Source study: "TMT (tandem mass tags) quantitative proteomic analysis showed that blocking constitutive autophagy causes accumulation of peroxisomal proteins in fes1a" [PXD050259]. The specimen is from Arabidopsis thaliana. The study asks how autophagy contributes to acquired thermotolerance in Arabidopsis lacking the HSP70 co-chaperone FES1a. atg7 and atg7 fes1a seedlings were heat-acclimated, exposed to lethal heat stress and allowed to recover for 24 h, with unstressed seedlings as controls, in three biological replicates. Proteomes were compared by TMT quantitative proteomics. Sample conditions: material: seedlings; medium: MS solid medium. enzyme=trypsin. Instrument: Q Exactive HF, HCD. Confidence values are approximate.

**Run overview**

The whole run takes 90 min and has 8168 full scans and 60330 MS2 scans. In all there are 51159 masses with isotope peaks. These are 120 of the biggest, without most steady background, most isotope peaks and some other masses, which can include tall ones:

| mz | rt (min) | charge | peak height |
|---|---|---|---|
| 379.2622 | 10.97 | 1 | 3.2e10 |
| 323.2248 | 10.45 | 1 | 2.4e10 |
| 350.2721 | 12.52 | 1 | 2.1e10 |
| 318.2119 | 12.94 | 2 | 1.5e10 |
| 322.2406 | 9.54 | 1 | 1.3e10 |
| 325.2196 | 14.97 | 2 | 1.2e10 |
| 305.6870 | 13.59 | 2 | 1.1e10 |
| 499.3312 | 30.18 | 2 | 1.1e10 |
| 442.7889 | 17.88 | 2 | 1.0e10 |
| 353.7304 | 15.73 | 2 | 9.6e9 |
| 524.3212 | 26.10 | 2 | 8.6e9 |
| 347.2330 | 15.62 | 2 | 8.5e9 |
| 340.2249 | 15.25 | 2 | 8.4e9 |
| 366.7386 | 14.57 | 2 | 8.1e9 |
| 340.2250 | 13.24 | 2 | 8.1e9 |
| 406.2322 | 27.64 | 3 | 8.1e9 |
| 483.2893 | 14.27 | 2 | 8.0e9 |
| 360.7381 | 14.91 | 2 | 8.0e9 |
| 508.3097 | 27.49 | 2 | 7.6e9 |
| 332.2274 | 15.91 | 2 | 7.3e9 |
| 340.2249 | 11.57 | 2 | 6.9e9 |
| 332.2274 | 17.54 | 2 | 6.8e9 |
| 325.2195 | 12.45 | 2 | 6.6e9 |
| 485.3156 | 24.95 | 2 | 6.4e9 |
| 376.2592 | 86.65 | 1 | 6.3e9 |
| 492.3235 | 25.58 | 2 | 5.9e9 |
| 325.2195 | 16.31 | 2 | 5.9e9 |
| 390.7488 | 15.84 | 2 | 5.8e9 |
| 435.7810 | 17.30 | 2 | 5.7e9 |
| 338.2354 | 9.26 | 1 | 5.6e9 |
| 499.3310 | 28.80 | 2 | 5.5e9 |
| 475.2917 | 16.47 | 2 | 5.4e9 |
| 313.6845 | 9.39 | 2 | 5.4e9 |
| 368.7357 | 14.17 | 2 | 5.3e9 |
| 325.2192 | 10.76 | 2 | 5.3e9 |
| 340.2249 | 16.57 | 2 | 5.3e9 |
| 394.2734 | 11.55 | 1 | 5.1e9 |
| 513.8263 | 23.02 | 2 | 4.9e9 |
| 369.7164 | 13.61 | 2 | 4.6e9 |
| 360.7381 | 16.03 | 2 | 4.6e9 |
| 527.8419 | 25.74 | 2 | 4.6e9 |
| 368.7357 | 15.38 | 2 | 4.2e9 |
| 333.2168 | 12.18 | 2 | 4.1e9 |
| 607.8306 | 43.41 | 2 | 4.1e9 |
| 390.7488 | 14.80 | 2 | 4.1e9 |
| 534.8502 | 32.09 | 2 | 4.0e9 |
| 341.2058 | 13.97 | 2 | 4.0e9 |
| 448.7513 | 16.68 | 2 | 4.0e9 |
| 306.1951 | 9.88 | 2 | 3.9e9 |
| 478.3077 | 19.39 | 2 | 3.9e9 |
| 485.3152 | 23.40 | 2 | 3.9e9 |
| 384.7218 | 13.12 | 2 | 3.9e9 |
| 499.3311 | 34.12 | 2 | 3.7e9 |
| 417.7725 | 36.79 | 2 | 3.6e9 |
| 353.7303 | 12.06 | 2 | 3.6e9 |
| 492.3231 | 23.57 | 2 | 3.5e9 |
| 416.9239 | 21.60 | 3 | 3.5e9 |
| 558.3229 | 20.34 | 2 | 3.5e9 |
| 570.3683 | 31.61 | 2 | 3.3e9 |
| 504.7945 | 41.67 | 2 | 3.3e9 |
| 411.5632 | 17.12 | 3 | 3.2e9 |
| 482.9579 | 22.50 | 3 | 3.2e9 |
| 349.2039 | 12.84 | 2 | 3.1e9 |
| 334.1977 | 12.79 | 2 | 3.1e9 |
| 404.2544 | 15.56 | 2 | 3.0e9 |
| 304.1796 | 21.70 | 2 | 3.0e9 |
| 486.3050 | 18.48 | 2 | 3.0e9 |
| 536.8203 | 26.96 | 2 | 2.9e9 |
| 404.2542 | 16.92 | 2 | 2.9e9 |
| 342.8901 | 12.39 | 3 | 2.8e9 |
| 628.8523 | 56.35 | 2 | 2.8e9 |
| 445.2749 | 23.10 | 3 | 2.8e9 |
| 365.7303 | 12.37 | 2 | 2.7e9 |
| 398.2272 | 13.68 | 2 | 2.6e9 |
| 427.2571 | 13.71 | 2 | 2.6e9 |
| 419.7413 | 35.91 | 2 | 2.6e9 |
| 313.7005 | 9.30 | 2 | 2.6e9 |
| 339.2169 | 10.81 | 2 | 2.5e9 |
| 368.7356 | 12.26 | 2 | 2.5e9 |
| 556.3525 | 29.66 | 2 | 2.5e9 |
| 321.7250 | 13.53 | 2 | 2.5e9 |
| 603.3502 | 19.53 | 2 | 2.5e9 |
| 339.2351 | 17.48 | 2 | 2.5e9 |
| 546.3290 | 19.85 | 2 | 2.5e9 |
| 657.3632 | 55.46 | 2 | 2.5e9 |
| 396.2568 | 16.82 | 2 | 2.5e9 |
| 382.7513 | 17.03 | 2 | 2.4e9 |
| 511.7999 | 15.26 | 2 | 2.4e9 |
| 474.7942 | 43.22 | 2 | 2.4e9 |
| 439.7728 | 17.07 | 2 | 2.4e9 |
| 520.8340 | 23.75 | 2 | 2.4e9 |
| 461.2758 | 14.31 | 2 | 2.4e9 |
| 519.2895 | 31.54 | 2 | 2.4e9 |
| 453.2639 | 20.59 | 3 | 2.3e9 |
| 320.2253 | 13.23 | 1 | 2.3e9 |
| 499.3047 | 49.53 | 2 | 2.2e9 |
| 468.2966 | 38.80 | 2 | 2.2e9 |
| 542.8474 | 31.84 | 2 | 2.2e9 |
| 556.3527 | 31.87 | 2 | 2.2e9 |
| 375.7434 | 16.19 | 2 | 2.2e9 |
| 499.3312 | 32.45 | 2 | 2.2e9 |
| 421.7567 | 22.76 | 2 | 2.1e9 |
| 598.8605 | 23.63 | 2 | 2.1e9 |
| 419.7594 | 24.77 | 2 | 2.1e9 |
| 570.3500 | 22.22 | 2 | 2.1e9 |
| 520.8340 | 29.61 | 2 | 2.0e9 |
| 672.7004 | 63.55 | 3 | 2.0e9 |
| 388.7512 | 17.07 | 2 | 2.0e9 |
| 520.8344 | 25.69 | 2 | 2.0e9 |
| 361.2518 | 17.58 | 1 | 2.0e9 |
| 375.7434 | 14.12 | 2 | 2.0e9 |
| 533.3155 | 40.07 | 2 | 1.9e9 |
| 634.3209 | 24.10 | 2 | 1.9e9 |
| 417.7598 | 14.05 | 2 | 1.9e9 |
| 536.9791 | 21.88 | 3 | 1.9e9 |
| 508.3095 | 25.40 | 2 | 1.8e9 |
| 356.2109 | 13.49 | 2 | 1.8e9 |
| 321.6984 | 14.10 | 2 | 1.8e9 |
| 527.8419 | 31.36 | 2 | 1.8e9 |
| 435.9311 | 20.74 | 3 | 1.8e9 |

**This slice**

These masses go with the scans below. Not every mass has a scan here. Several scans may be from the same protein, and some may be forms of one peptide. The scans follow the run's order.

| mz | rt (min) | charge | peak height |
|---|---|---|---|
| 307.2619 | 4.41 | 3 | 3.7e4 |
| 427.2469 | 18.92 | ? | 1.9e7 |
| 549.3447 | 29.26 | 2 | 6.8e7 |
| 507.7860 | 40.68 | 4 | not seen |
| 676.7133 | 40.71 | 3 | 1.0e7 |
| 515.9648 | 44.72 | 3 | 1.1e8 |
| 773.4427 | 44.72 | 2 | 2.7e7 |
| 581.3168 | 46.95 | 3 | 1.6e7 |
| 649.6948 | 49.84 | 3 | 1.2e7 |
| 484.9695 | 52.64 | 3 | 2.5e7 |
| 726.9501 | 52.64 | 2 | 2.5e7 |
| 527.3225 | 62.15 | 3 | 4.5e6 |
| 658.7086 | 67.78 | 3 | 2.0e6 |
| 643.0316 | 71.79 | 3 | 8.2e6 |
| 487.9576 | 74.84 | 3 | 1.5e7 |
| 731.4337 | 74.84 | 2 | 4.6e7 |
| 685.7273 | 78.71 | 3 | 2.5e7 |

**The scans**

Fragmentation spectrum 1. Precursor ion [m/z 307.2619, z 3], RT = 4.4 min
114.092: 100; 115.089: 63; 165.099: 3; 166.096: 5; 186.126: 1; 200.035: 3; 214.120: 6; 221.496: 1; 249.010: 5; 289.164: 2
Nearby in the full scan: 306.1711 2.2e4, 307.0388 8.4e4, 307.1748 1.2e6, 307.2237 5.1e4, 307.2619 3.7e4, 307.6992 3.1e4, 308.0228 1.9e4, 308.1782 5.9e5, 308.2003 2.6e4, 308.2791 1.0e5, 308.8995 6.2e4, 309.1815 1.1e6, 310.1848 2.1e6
Explained peaks: none made
ID: unknown

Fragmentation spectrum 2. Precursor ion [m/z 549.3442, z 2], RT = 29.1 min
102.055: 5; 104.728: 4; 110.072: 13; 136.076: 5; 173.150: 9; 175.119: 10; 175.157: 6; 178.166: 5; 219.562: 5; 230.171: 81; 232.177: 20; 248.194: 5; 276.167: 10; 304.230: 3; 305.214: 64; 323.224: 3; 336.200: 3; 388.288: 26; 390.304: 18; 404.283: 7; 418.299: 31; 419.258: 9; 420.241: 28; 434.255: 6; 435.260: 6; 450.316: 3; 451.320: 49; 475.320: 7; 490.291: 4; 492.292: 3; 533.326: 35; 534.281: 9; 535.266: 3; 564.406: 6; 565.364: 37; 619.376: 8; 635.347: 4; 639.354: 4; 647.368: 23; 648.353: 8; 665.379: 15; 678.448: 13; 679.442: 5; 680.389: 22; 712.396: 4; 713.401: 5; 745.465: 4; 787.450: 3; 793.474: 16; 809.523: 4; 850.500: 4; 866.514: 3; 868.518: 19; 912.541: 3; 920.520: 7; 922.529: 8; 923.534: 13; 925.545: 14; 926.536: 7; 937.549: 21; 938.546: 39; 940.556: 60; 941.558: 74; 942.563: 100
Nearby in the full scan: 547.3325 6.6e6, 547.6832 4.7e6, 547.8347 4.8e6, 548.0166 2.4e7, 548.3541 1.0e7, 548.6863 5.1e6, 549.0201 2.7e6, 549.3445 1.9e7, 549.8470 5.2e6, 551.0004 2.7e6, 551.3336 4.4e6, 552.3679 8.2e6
Explained peaks: none made
ID: no confident match

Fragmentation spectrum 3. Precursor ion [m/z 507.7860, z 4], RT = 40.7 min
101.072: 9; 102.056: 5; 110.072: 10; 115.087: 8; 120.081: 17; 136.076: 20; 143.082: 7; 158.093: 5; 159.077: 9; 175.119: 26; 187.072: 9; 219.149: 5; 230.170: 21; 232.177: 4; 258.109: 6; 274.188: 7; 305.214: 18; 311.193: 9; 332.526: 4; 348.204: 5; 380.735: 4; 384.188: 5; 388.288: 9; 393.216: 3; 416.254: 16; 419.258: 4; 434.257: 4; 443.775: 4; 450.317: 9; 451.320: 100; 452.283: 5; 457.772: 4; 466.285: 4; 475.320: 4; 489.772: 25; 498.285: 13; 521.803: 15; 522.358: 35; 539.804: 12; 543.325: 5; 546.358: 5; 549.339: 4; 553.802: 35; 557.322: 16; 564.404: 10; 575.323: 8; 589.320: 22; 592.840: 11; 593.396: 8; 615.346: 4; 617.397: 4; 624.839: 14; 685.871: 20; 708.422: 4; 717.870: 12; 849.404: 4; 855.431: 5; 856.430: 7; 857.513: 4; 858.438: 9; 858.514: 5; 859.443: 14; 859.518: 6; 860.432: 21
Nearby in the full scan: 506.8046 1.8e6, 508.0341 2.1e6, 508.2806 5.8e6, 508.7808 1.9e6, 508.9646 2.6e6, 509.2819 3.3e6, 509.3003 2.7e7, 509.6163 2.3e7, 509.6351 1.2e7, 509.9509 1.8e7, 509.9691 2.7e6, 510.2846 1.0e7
Explained peaks:
101.072 → imm(Q)
102.056 → imm(E)
258.109 → GEA internal
305.214 → tag ion
380.735 → b4^2
416.254 → b5^2
451.320 → y1
489.772 → b6^2
522.358 → y2
553.802 → b7^2
589.320 → b8^2
593.396 → y3
624.839 → b9^2
708.422 → y4
717.870 → b11^2
ID: [TMTpro]-LRGEAM[Oxidation]QAAADAAK[TMTpro] selected as M+1, probability 99%
Protein: EMBRYO DEFECTIVE 3147 (EMB3147, Q8RU07)

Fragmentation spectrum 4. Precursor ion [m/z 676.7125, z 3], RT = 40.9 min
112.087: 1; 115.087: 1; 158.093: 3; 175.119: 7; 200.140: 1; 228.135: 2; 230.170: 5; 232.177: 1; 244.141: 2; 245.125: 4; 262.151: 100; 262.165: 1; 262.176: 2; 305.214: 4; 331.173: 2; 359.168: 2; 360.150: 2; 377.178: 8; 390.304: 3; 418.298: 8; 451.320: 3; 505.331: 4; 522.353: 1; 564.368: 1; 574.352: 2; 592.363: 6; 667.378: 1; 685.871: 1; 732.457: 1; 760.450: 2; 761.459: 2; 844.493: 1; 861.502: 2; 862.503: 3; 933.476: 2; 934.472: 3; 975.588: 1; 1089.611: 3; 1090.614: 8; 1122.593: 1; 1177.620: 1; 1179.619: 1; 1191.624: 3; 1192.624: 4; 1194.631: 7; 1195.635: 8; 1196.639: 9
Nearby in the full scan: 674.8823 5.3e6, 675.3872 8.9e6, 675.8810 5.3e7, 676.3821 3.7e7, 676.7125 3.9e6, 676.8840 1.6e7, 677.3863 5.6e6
Explained peaks:
112.087 → imm(R-17)
305.214 → tag ion
390.304 → a1
418.298 → b1
451.320 → y1
505.331 → y2-17
522.353 → y2
760.450 → b4
761.459 → y5-18
1177.620 → b8
1179.619 → y9-17
1196.639 → y9
ID: [TMTpro]-LRGEAM[Oxidation]QAAADAAK[TMTpro] selected as M+1, probability 60% or [TMTpro]-SISK[TMTpro]IQDGVNDSR selected as M+1, probability 10%
Protein: EMBRYO DEFECTIVE 3147 (EMB3147, Q8RU07), if the peptide is right

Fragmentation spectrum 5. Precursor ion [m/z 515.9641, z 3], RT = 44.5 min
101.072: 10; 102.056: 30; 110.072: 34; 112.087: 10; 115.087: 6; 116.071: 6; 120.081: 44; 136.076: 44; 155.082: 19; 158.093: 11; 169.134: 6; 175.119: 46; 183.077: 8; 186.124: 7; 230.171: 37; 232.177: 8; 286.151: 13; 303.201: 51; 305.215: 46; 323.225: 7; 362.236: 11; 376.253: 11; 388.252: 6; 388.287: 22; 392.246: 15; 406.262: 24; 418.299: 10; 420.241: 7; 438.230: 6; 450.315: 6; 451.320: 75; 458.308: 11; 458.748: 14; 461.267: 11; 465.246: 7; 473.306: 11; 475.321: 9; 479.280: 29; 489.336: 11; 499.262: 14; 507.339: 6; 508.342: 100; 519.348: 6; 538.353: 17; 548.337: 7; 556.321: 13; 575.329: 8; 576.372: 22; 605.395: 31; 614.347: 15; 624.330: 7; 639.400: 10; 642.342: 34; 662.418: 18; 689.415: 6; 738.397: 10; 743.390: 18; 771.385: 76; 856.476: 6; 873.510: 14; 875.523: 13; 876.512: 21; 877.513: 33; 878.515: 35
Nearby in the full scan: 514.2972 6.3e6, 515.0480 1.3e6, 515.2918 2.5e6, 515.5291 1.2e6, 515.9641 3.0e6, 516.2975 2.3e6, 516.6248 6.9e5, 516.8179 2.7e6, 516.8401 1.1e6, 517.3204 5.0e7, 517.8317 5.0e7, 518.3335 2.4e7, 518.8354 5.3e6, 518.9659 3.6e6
Explained peaks:
102.056 → imm(E)
136.076 → imm(Y)
155.082 → GP internal
303.201 → y3^2
305.215 → tag ion
388.252 → y5^2
392.246 → b1
451.320 → y1
461.267 → b2-18
479.280 → b2
508.342 → y2
605.395 → y3
614.347 → a3
624.330 → b3-18
642.342 → b3
662.418 → y4
743.390 → a4
771.385 → b4
ID: [TMTpro]-SSYELGPGK[TMTpro], probability 99%
Protein: EMBRYO DEFECTIVE 3147 (EMB3147, Q8RU07)

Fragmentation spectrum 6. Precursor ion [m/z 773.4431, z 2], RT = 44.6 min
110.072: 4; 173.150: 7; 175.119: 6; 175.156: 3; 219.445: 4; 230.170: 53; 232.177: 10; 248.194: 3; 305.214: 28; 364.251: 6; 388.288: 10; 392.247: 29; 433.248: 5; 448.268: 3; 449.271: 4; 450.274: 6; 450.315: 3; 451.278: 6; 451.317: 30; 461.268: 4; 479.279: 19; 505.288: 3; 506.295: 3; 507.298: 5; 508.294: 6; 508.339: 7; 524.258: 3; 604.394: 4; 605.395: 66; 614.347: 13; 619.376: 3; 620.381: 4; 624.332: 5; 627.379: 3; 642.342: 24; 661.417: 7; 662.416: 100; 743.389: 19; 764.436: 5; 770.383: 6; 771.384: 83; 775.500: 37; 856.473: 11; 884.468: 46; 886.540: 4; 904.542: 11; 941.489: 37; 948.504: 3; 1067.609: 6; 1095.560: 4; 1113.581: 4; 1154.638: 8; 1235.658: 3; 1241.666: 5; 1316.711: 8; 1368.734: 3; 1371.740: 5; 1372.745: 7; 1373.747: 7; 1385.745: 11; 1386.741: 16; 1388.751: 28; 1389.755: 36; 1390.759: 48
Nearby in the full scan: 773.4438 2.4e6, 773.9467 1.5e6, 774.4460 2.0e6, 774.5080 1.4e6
Same neutral mass as scan 5, at another charge and at about the same time. Shared peaks include scan 5's b1, b2, b3, b4, y1, y2, y3 and y4.
Explained peaks:
305.214 → tag ion
364.251 → a1
392.247 → b1
451.317 → y1
461.268 → b2-18
479.279 → b2
508.339 → y2
605.395 → y3
614.347 → a3
624.332 → b3-18
642.342 → b3
662.416 → y4
743.389 → a4
764.436 → prec-18^2
771.384 → b4
775.500 → y5
856.473 → a5
884.468 → b5
904.542 → y6
941.489 → b6
1067.609 → y7
1095.560 → b8
1154.638 → y8
ID: [TMTpro]-SSYELGPGK[TMTpro], probability 99%
Protein: EMBRYO DEFECTIVE 3147 (EMB3147, Q8RU07)

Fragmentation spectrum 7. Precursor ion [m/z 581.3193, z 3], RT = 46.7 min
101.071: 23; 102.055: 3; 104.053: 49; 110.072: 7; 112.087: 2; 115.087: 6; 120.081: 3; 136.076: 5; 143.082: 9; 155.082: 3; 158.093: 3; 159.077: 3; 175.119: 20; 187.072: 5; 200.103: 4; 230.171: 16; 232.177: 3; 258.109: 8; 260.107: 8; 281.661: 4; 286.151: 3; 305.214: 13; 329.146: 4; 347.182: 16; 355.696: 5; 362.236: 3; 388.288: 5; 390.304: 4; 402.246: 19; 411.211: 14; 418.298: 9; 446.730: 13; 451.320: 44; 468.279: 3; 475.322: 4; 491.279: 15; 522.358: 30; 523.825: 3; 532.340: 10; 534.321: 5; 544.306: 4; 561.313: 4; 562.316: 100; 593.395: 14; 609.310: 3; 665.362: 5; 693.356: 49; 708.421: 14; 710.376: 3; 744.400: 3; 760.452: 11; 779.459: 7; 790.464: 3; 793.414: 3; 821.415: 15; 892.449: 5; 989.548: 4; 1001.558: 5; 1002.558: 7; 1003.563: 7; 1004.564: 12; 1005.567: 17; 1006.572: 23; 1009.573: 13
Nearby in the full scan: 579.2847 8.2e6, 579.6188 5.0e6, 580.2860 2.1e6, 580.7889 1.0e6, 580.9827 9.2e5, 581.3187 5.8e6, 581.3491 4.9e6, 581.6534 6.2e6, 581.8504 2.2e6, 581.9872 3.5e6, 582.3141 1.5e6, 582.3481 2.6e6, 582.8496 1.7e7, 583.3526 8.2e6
Explained peaks:
101.071 → imm(Q)
102.055 → imm(E)
104.053 → imm(M)
115.087 → AA-28 internal
143.082 → AA internal
159.077 → AD-28 internal
187.072 → AD internal
200.103 → QA internal
258.109 → AAD internal
260.107 → MQ internal
305.214 → tag ion
329.146 → AAAD internal
362.236 → b1
451.320 → y1
491.279 → b2
522.358 → y2
534.321 → a3
544.306 → b3-18
562.316 → b3
593.395 → y3
665.362 → a4
693.356 → b4
708.421 → y4
779.459 → y5
821.415 → b5
892.449 → b6
ID: [TMTpro]-GEAMQAAADAAK[TMTpro], probability 99%
Protein: EMBRYO DEFECTIVE 3147 (EMB3147, Q8RU07)

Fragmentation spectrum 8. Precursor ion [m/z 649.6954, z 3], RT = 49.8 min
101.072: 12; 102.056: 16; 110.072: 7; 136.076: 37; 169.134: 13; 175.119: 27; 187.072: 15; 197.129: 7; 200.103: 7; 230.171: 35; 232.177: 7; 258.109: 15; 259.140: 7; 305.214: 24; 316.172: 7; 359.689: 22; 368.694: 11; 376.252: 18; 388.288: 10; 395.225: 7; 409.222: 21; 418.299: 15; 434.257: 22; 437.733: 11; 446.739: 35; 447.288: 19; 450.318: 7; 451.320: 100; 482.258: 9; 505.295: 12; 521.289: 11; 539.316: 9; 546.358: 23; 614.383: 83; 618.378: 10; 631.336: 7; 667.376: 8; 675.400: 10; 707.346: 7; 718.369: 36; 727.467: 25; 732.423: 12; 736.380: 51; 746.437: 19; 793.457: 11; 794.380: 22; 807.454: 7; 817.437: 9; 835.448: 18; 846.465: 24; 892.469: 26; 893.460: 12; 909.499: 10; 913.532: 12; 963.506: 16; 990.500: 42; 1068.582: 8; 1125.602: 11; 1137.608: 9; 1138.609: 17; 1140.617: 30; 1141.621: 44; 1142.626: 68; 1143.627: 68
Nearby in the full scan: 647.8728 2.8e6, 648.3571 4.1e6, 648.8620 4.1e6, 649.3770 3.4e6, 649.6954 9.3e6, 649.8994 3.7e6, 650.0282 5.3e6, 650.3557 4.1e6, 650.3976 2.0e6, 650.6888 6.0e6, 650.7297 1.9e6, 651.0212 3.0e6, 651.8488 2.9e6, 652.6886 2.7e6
Explained peaks:
101.072 → imm(Q)
102.056 → imm(E)
136.076 → imm(Y)
200.103 → GAA internal
258.109 → AGE internal
305.214 → tag ion
434.257 → b1
451.320 → y1
521.289 → b2
614.383 → y2
631.336 → b3-18
718.369 → b4-18
727.467 → y3
736.380 → b4
807.454 → a5
817.437 → b5-18
835.448 → b5
892.469 → b6
913.532 → y5
963.506 → b7
ID: [TMTpro]-ESQSVGAAGELYK[TMTpro], probability 99%
Protein: EMBRYO DEFECTIVE 3147 (EMB3147, Q8RU07)

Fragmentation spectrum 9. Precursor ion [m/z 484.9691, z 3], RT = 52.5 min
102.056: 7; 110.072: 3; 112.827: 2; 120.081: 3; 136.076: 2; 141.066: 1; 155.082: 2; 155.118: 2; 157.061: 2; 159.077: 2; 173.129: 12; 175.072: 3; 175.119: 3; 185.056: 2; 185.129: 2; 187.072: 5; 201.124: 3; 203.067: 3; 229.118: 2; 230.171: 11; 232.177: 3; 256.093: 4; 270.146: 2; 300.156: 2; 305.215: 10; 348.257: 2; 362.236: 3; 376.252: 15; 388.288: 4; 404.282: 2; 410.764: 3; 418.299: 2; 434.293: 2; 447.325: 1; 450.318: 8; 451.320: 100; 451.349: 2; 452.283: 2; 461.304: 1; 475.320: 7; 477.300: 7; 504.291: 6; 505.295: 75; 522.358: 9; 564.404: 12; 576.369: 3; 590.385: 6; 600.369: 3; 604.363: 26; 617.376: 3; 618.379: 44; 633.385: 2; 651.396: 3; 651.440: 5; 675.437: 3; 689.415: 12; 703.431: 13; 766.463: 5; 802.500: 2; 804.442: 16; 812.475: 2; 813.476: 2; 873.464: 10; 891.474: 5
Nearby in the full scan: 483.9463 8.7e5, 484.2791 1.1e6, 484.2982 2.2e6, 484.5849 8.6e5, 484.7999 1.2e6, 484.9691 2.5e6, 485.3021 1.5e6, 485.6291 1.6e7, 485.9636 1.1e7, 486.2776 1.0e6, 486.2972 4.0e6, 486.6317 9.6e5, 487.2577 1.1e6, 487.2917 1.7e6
Explained peaks:
102.056 → imm(E)
300.156 → VEA internal
305.215 → tag ion
362.236 → b1
434.293 → y1-17
447.325 → a2
451.320 → y1
475.320 → b2
522.358 → y2
576.369 → a3
604.363 → b3
633.385 → y3-18
651.396 → y3
675.437 → a4
703.431 → b4
802.500 → b5
ID: [TMTpro]-GIEVVEAK[TMTpro], probability 99%
Protein: EMBRYO DEFECTIVE 3147 (EMB3147, Q8RU07)
Probable second peptide in the scan: [TMTpro]-AEIADSIK[TMTpro] (3+, m/z 485.63): b2 505.295, y2 564.404, b3 618.379, y3 651.440, b4 689.415, y4 766.463, b5 804.442, b6 891.474

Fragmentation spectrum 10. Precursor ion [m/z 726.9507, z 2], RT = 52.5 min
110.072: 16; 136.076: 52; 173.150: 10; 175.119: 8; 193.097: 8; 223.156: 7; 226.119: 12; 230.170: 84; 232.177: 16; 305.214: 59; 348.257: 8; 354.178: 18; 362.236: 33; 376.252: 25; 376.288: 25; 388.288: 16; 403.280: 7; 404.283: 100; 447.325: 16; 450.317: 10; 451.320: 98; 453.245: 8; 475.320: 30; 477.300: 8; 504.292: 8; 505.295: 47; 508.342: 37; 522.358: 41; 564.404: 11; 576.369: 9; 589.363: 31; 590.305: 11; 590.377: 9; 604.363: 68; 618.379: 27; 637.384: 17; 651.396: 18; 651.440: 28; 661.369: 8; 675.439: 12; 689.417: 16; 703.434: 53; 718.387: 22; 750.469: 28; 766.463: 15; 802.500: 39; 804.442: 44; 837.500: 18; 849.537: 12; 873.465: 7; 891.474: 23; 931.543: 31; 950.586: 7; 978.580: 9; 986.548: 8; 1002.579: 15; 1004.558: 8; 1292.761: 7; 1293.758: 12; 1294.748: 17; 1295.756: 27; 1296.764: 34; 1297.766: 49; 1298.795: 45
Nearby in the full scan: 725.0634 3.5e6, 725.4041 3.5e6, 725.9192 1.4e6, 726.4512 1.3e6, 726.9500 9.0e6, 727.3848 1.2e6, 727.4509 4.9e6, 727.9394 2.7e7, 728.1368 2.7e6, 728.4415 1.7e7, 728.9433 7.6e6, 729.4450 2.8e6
The same neutral mass as scan 9, at another charge and at about the same time. Recurring here: that scan's b1, b2, b3, b4, b5, y1, y2 and y3.
Explained peaks:
305.214 → tag ion
362.236 → b1
447.325 → a2
451.320 → y1
475.320 → b2
522.358 → y2
576.369 → a3
604.363 → b3
651.396 → y3
675.439 → a4
703.434 → b4
750.469 → y4
802.500 → b5
849.537 → y5
931.543 → b6
978.580 → y6
1002.579 → b7
ID: [TMTpro]-GIEVVEAK[TMTpro], probability 99%
Protein: EMBRYO DEFECTIVE 3147 (EMB3147, Q8RU07)
Probable second peptide in the scan: [TMTpro]-AEIADSIK[TMTpro] (2+, m/z 727.94): b2 505.295, y2 564.404, b3 618.379, y3 651.440, b4 689.417, y4 766.463, b5 804.442, y5 837.500, b6 891.474, y6 950.586, b7 1004.558

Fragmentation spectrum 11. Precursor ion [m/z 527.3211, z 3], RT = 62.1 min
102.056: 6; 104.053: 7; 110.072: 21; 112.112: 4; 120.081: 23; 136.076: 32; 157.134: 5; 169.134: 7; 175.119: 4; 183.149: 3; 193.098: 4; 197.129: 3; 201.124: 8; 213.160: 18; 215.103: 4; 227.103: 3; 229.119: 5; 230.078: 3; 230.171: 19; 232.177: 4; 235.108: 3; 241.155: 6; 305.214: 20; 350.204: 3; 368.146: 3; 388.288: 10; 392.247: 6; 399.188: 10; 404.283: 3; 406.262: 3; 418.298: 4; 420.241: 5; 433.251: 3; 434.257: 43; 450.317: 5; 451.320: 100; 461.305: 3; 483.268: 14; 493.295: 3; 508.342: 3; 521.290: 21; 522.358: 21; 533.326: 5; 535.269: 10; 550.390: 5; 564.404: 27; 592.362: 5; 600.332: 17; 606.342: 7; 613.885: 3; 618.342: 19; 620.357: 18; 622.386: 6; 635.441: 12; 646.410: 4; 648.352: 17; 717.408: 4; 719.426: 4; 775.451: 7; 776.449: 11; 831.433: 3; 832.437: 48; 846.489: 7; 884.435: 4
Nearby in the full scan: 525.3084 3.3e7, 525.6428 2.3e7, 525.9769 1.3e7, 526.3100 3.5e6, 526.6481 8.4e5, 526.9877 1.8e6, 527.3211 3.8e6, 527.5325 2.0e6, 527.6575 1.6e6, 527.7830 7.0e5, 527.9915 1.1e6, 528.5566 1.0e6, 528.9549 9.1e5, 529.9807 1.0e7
Explained peaks:
102.056 → imm(E)
305.214 → tag ion
399.188 → PSVD internal
406.262 → a1
434.257 → b1
451.320 → y1
564.404 → y2
600.332 → b3-18
618.342 → b3
635.441 → y3
717.408 → b4
832.437 → b5
ID: [TMTpro]-EPSVDLAIK[TMTpro], probability 99%
Protein: hypothetical protein (AT9943_LOCUS19289, A0A7G2FEZ6)

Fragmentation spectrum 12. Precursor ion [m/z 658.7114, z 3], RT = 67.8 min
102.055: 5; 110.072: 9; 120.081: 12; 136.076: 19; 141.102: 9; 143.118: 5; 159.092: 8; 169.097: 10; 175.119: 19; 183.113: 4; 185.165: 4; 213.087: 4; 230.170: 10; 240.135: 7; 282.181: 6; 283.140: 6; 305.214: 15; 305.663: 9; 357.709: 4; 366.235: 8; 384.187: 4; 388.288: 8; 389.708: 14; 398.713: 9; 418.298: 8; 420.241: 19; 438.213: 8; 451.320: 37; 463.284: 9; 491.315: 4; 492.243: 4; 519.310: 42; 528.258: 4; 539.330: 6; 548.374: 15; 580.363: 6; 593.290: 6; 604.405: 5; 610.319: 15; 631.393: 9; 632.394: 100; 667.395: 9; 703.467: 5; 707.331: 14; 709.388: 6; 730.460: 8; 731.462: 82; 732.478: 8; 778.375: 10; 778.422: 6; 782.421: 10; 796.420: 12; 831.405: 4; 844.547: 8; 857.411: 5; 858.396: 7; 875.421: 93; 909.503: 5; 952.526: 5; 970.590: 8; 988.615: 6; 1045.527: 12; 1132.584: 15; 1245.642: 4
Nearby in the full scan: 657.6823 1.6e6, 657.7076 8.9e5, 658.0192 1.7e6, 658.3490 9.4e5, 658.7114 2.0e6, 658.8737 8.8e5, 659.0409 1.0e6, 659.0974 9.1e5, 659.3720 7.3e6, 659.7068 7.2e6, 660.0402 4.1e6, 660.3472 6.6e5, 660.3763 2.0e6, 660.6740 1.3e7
Explained peaks:
102.055 → imm(E)
305.214 → tag ion
451.320 → y1
463.284 → b2
580.363 → y2
610.319 → b3
667.395 → y3
709.388 → b4
782.421 → y4
796.420 → b5
909.503 → b6
952.526 → y6
ID: [TMTpro]-SAM[Oxidation]VSIIGLDSEK[TMTpro], probability 90%
Protein: EMBRYO DEFECTIVE 3147 (EMB3147, Q8RU07)
Probable second peptide in the scan: [TMTpro]-DVIVISGLPANTSTER (3+, m/z 659.37): y1 175.119, y4 492.243, b2 519.310, y5 593.290, b3 632.394, y6 707.331, b4 731.462, b5 844.547, y8 875.421, y10 1045.527, y12 1245.642

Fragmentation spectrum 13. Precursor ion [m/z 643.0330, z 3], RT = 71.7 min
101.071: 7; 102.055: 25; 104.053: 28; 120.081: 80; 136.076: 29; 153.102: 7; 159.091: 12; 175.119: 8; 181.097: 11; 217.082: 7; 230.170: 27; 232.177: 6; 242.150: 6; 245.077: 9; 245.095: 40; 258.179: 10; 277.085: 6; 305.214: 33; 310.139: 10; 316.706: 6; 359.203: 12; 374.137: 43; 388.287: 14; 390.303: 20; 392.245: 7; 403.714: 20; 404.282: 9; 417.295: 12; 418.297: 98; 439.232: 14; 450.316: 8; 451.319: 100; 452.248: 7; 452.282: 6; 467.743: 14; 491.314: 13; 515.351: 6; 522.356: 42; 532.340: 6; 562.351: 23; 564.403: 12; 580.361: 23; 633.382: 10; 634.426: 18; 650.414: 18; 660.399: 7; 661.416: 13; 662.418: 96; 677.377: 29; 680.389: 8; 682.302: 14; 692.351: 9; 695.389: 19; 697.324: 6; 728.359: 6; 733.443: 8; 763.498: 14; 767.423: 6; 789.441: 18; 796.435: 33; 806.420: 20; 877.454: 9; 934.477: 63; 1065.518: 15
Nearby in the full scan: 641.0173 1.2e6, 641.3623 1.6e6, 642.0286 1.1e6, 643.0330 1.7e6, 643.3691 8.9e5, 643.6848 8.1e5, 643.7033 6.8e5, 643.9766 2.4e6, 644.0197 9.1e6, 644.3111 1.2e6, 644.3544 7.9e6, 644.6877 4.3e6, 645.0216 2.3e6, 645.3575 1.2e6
Explained peaks:
101.071 → imm(Q)
102.055 → imm(E)
104.053 → imm(M)
305.214 → tag ion
392.245 → b1
451.319 → y1
491.314 → b2
522.356 → y2
562.351 → b3
633.382 → y3-17
650.414 → y3
677.377 → b4
763.498 → y4
806.420 → b5
877.454 → b6
934.477 → b7
1065.518 → b8
ID: [TMTpro]-SVADEAGMVLQAK[TMTpro], probability 99%
Protein: Prefoldin subunit 5 (PFD5, P57742)

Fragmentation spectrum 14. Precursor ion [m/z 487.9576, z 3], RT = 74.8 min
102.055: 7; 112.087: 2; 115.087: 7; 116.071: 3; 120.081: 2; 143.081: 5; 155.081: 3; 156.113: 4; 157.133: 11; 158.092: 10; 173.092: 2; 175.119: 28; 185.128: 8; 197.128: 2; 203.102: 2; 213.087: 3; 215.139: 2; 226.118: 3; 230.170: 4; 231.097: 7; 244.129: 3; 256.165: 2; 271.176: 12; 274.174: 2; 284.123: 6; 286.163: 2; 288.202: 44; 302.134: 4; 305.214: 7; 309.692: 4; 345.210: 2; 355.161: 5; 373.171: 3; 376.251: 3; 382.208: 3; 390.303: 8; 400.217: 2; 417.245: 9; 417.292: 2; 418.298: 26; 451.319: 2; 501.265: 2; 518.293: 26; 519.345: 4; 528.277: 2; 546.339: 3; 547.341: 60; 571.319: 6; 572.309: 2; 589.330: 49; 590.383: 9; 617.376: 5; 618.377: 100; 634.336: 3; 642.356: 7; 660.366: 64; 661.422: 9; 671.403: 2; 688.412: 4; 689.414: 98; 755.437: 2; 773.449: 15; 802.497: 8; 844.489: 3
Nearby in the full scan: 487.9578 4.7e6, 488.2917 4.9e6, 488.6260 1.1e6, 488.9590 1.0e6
Explained peaks:
102.055 → imm(E)
112.087 → imm(R-17)
115.087 → AA-28 internal
143.081 → AA internal
155.081 → AT-18 internal
157.133 → AL-28 internal
158.092 → y1-17
173.092 → AT internal
175.119 → y1
185.128 → AL internal
203.102 → TE-28 internal
213.087 → TE-18 internal
226.118 → AAT-18 internal
231.097 → TE internal
244.129 → AAT internal
256.165 → AAL internal
271.176 → y2-17
284.123 → ATE-18 internal
286.163 → y5-18^2
288.202 → y2
302.134 → ATE internal
305.214 → tag ion
373.171 → AATE internal
390.303 → a1
400.217 → y3-17
417.245 → y3
418.298 → b1
501.265 → y4-17
518.293 → y4
519.345 → a2
547.341 → b2
571.319 → y5-18
572.309 → y5-17
589.330 → y5
590.383 → a3
618.377 → b3
642.356 → y6-18
660.366 → y6
661.422 → a4
671.403 → b4-18
689.414 → b4
755.437 → y7-18
773.449 → y7
802.497 → b5
844.489 → y8
ID: [TMTpro]-LEAALAATEIR, probability 99%
Protein: EMBRYO DEFECTIVE 3147 (EMB3147, Q8RU07)

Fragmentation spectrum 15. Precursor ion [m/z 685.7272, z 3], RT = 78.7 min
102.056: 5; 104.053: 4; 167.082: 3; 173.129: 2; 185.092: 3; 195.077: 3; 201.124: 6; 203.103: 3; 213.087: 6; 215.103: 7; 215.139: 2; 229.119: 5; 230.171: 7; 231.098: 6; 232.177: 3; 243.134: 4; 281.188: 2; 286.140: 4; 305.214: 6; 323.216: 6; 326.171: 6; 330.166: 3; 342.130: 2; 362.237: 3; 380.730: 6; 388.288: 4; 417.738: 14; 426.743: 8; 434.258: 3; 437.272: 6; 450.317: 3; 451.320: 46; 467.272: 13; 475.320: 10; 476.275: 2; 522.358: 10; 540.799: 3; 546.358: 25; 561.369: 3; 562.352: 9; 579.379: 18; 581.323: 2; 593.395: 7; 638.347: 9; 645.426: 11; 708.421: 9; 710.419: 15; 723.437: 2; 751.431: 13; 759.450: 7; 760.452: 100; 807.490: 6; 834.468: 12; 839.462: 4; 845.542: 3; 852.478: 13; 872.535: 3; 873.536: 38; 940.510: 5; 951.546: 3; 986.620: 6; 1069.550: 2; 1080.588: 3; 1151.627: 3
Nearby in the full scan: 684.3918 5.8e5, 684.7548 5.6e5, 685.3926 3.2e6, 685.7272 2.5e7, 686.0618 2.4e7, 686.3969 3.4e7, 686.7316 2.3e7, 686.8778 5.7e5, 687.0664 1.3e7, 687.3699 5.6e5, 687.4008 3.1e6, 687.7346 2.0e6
Explained peaks:
102.056 → imm(E)
104.053 → imm(M)
201.124 → DI-28 internal
203.103 → ET-28 internal
213.087 → ET-18 internal
215.103 → VD internal
215.139 → IE-28 internal
229.119 → DI internal
231.098 → ET internal
243.134 → IE internal
286.140 → AVD internal
305.214 → tag ion
362.237 → b1
451.320 → y1
475.320 → b2
546.358 → b3
561.369 → y2-18
562.352 → y2-17
579.379 → y2
645.426 → b4
710.419 → y3
760.452 → b5
839.462 → y4
845.542 → a6
873.536 → b6
940.510 → y5
986.620 → b7
1069.550 → y6
ID: [TMTpro]-GLAVDIIETEMQK[TMTpro], probability 99%
Protein: Oil body-associated protein 2A (OBAP2A, Q941A4)
Probable second peptide in the scan: [TMTpro]-EFGITVEAVVDAAK[TMTpro] (3+, m/z 686.40): y2 522.358, b2 581.323, y3 593.395, b3 638.347, y4 708.421, b4 751.431, y5 807.490, b5 852.478, b6 951.546, b7 1080.588, b8 1151.627

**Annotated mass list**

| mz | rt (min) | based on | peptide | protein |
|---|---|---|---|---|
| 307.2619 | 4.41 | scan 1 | unknown | - |
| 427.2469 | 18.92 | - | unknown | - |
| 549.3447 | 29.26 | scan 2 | unknown | - |
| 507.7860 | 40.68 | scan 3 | [TMTpro]-LRGEAM[Oxidation]QAAADAAK[TMTpro] selected as M+1 | EMBRYO DEFECTIVE 3147 (Q8RU07) |
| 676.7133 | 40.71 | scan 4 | [TMTpro]-LRGEAM[Oxidation]QAAADAAK[TMTpro] selected as M+1 (uncertain) | EMBRYO DEFECTIVE 3147 (Q8RU07), if the peptide is right |
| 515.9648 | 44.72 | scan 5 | [TMTpro]-SSYELGPGK[TMTpro] | EMBRYO DEFECTIVE 3147 (Q8RU07) |
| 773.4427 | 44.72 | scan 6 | [TMTpro]-SSYELGPGK[TMTpro] | EMBRYO DEFECTIVE 3147 (Q8RU07) |
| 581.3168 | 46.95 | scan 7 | [TMTpro]-GEAMQAAADAAK[TMTpro] | EMBRYO DEFECTIVE 3147 (Q8RU07) |
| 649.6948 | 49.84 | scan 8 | [TMTpro]-ESQSVGAAGELYK[TMTpro] | EMBRYO DEFECTIVE 3147 (Q8RU07) |
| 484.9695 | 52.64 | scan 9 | [TMTpro]-GIEVVEAK[TMTpro] | EMBRYO DEFECTIVE 3147 (Q8RU07) |
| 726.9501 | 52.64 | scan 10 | [TMTpro]-GIEVVEAK[TMTpro] | EMBRYO DEFECTIVE 3147 (Q8RU07) |
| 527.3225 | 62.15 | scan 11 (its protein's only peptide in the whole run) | [TMTpro]-EPSVDLAIK[TMTpro] | hypothetical protein (A0A7G2FEZ6) (rests on one peptide) |
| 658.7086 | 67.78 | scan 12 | [TMTpro]-SAM[Oxidation]VSIIGLDSEK[TMTpro] | EMBRYO DEFECTIVE 3147 (Q8RU07) |
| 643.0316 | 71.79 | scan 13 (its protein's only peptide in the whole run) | [TMTpro]-SVADEAGMVLQAK[TMTpro] | PFD5 (rests on one peptide) |
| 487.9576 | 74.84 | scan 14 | [TMTpro]-LEAALAATEIR | EMBRYO DEFECTIVE 3147 (Q8RU07) |
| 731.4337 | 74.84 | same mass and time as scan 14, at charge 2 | [TMTpro]-LEAALAATEIR | EMBRYO DEFECTIVE 3147 (Q8RU07) |
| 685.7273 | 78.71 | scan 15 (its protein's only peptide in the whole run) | [TMTpro]-GLAVDIIETEMQK[TMTpro] | OBAP2A (rests on one peptide) |

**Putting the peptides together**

- Scans 3, 5, 6, 7, 8, 9, 10, 12 and 14: 7 peptides of EMBRYO DEFECTIVE 3147 (EMB3147, Q8RU07). These scans cover residues 107-119, 206-232, 269-276, 306-316 and 365-373 of its 393 residues. Scan 4 may belong here too.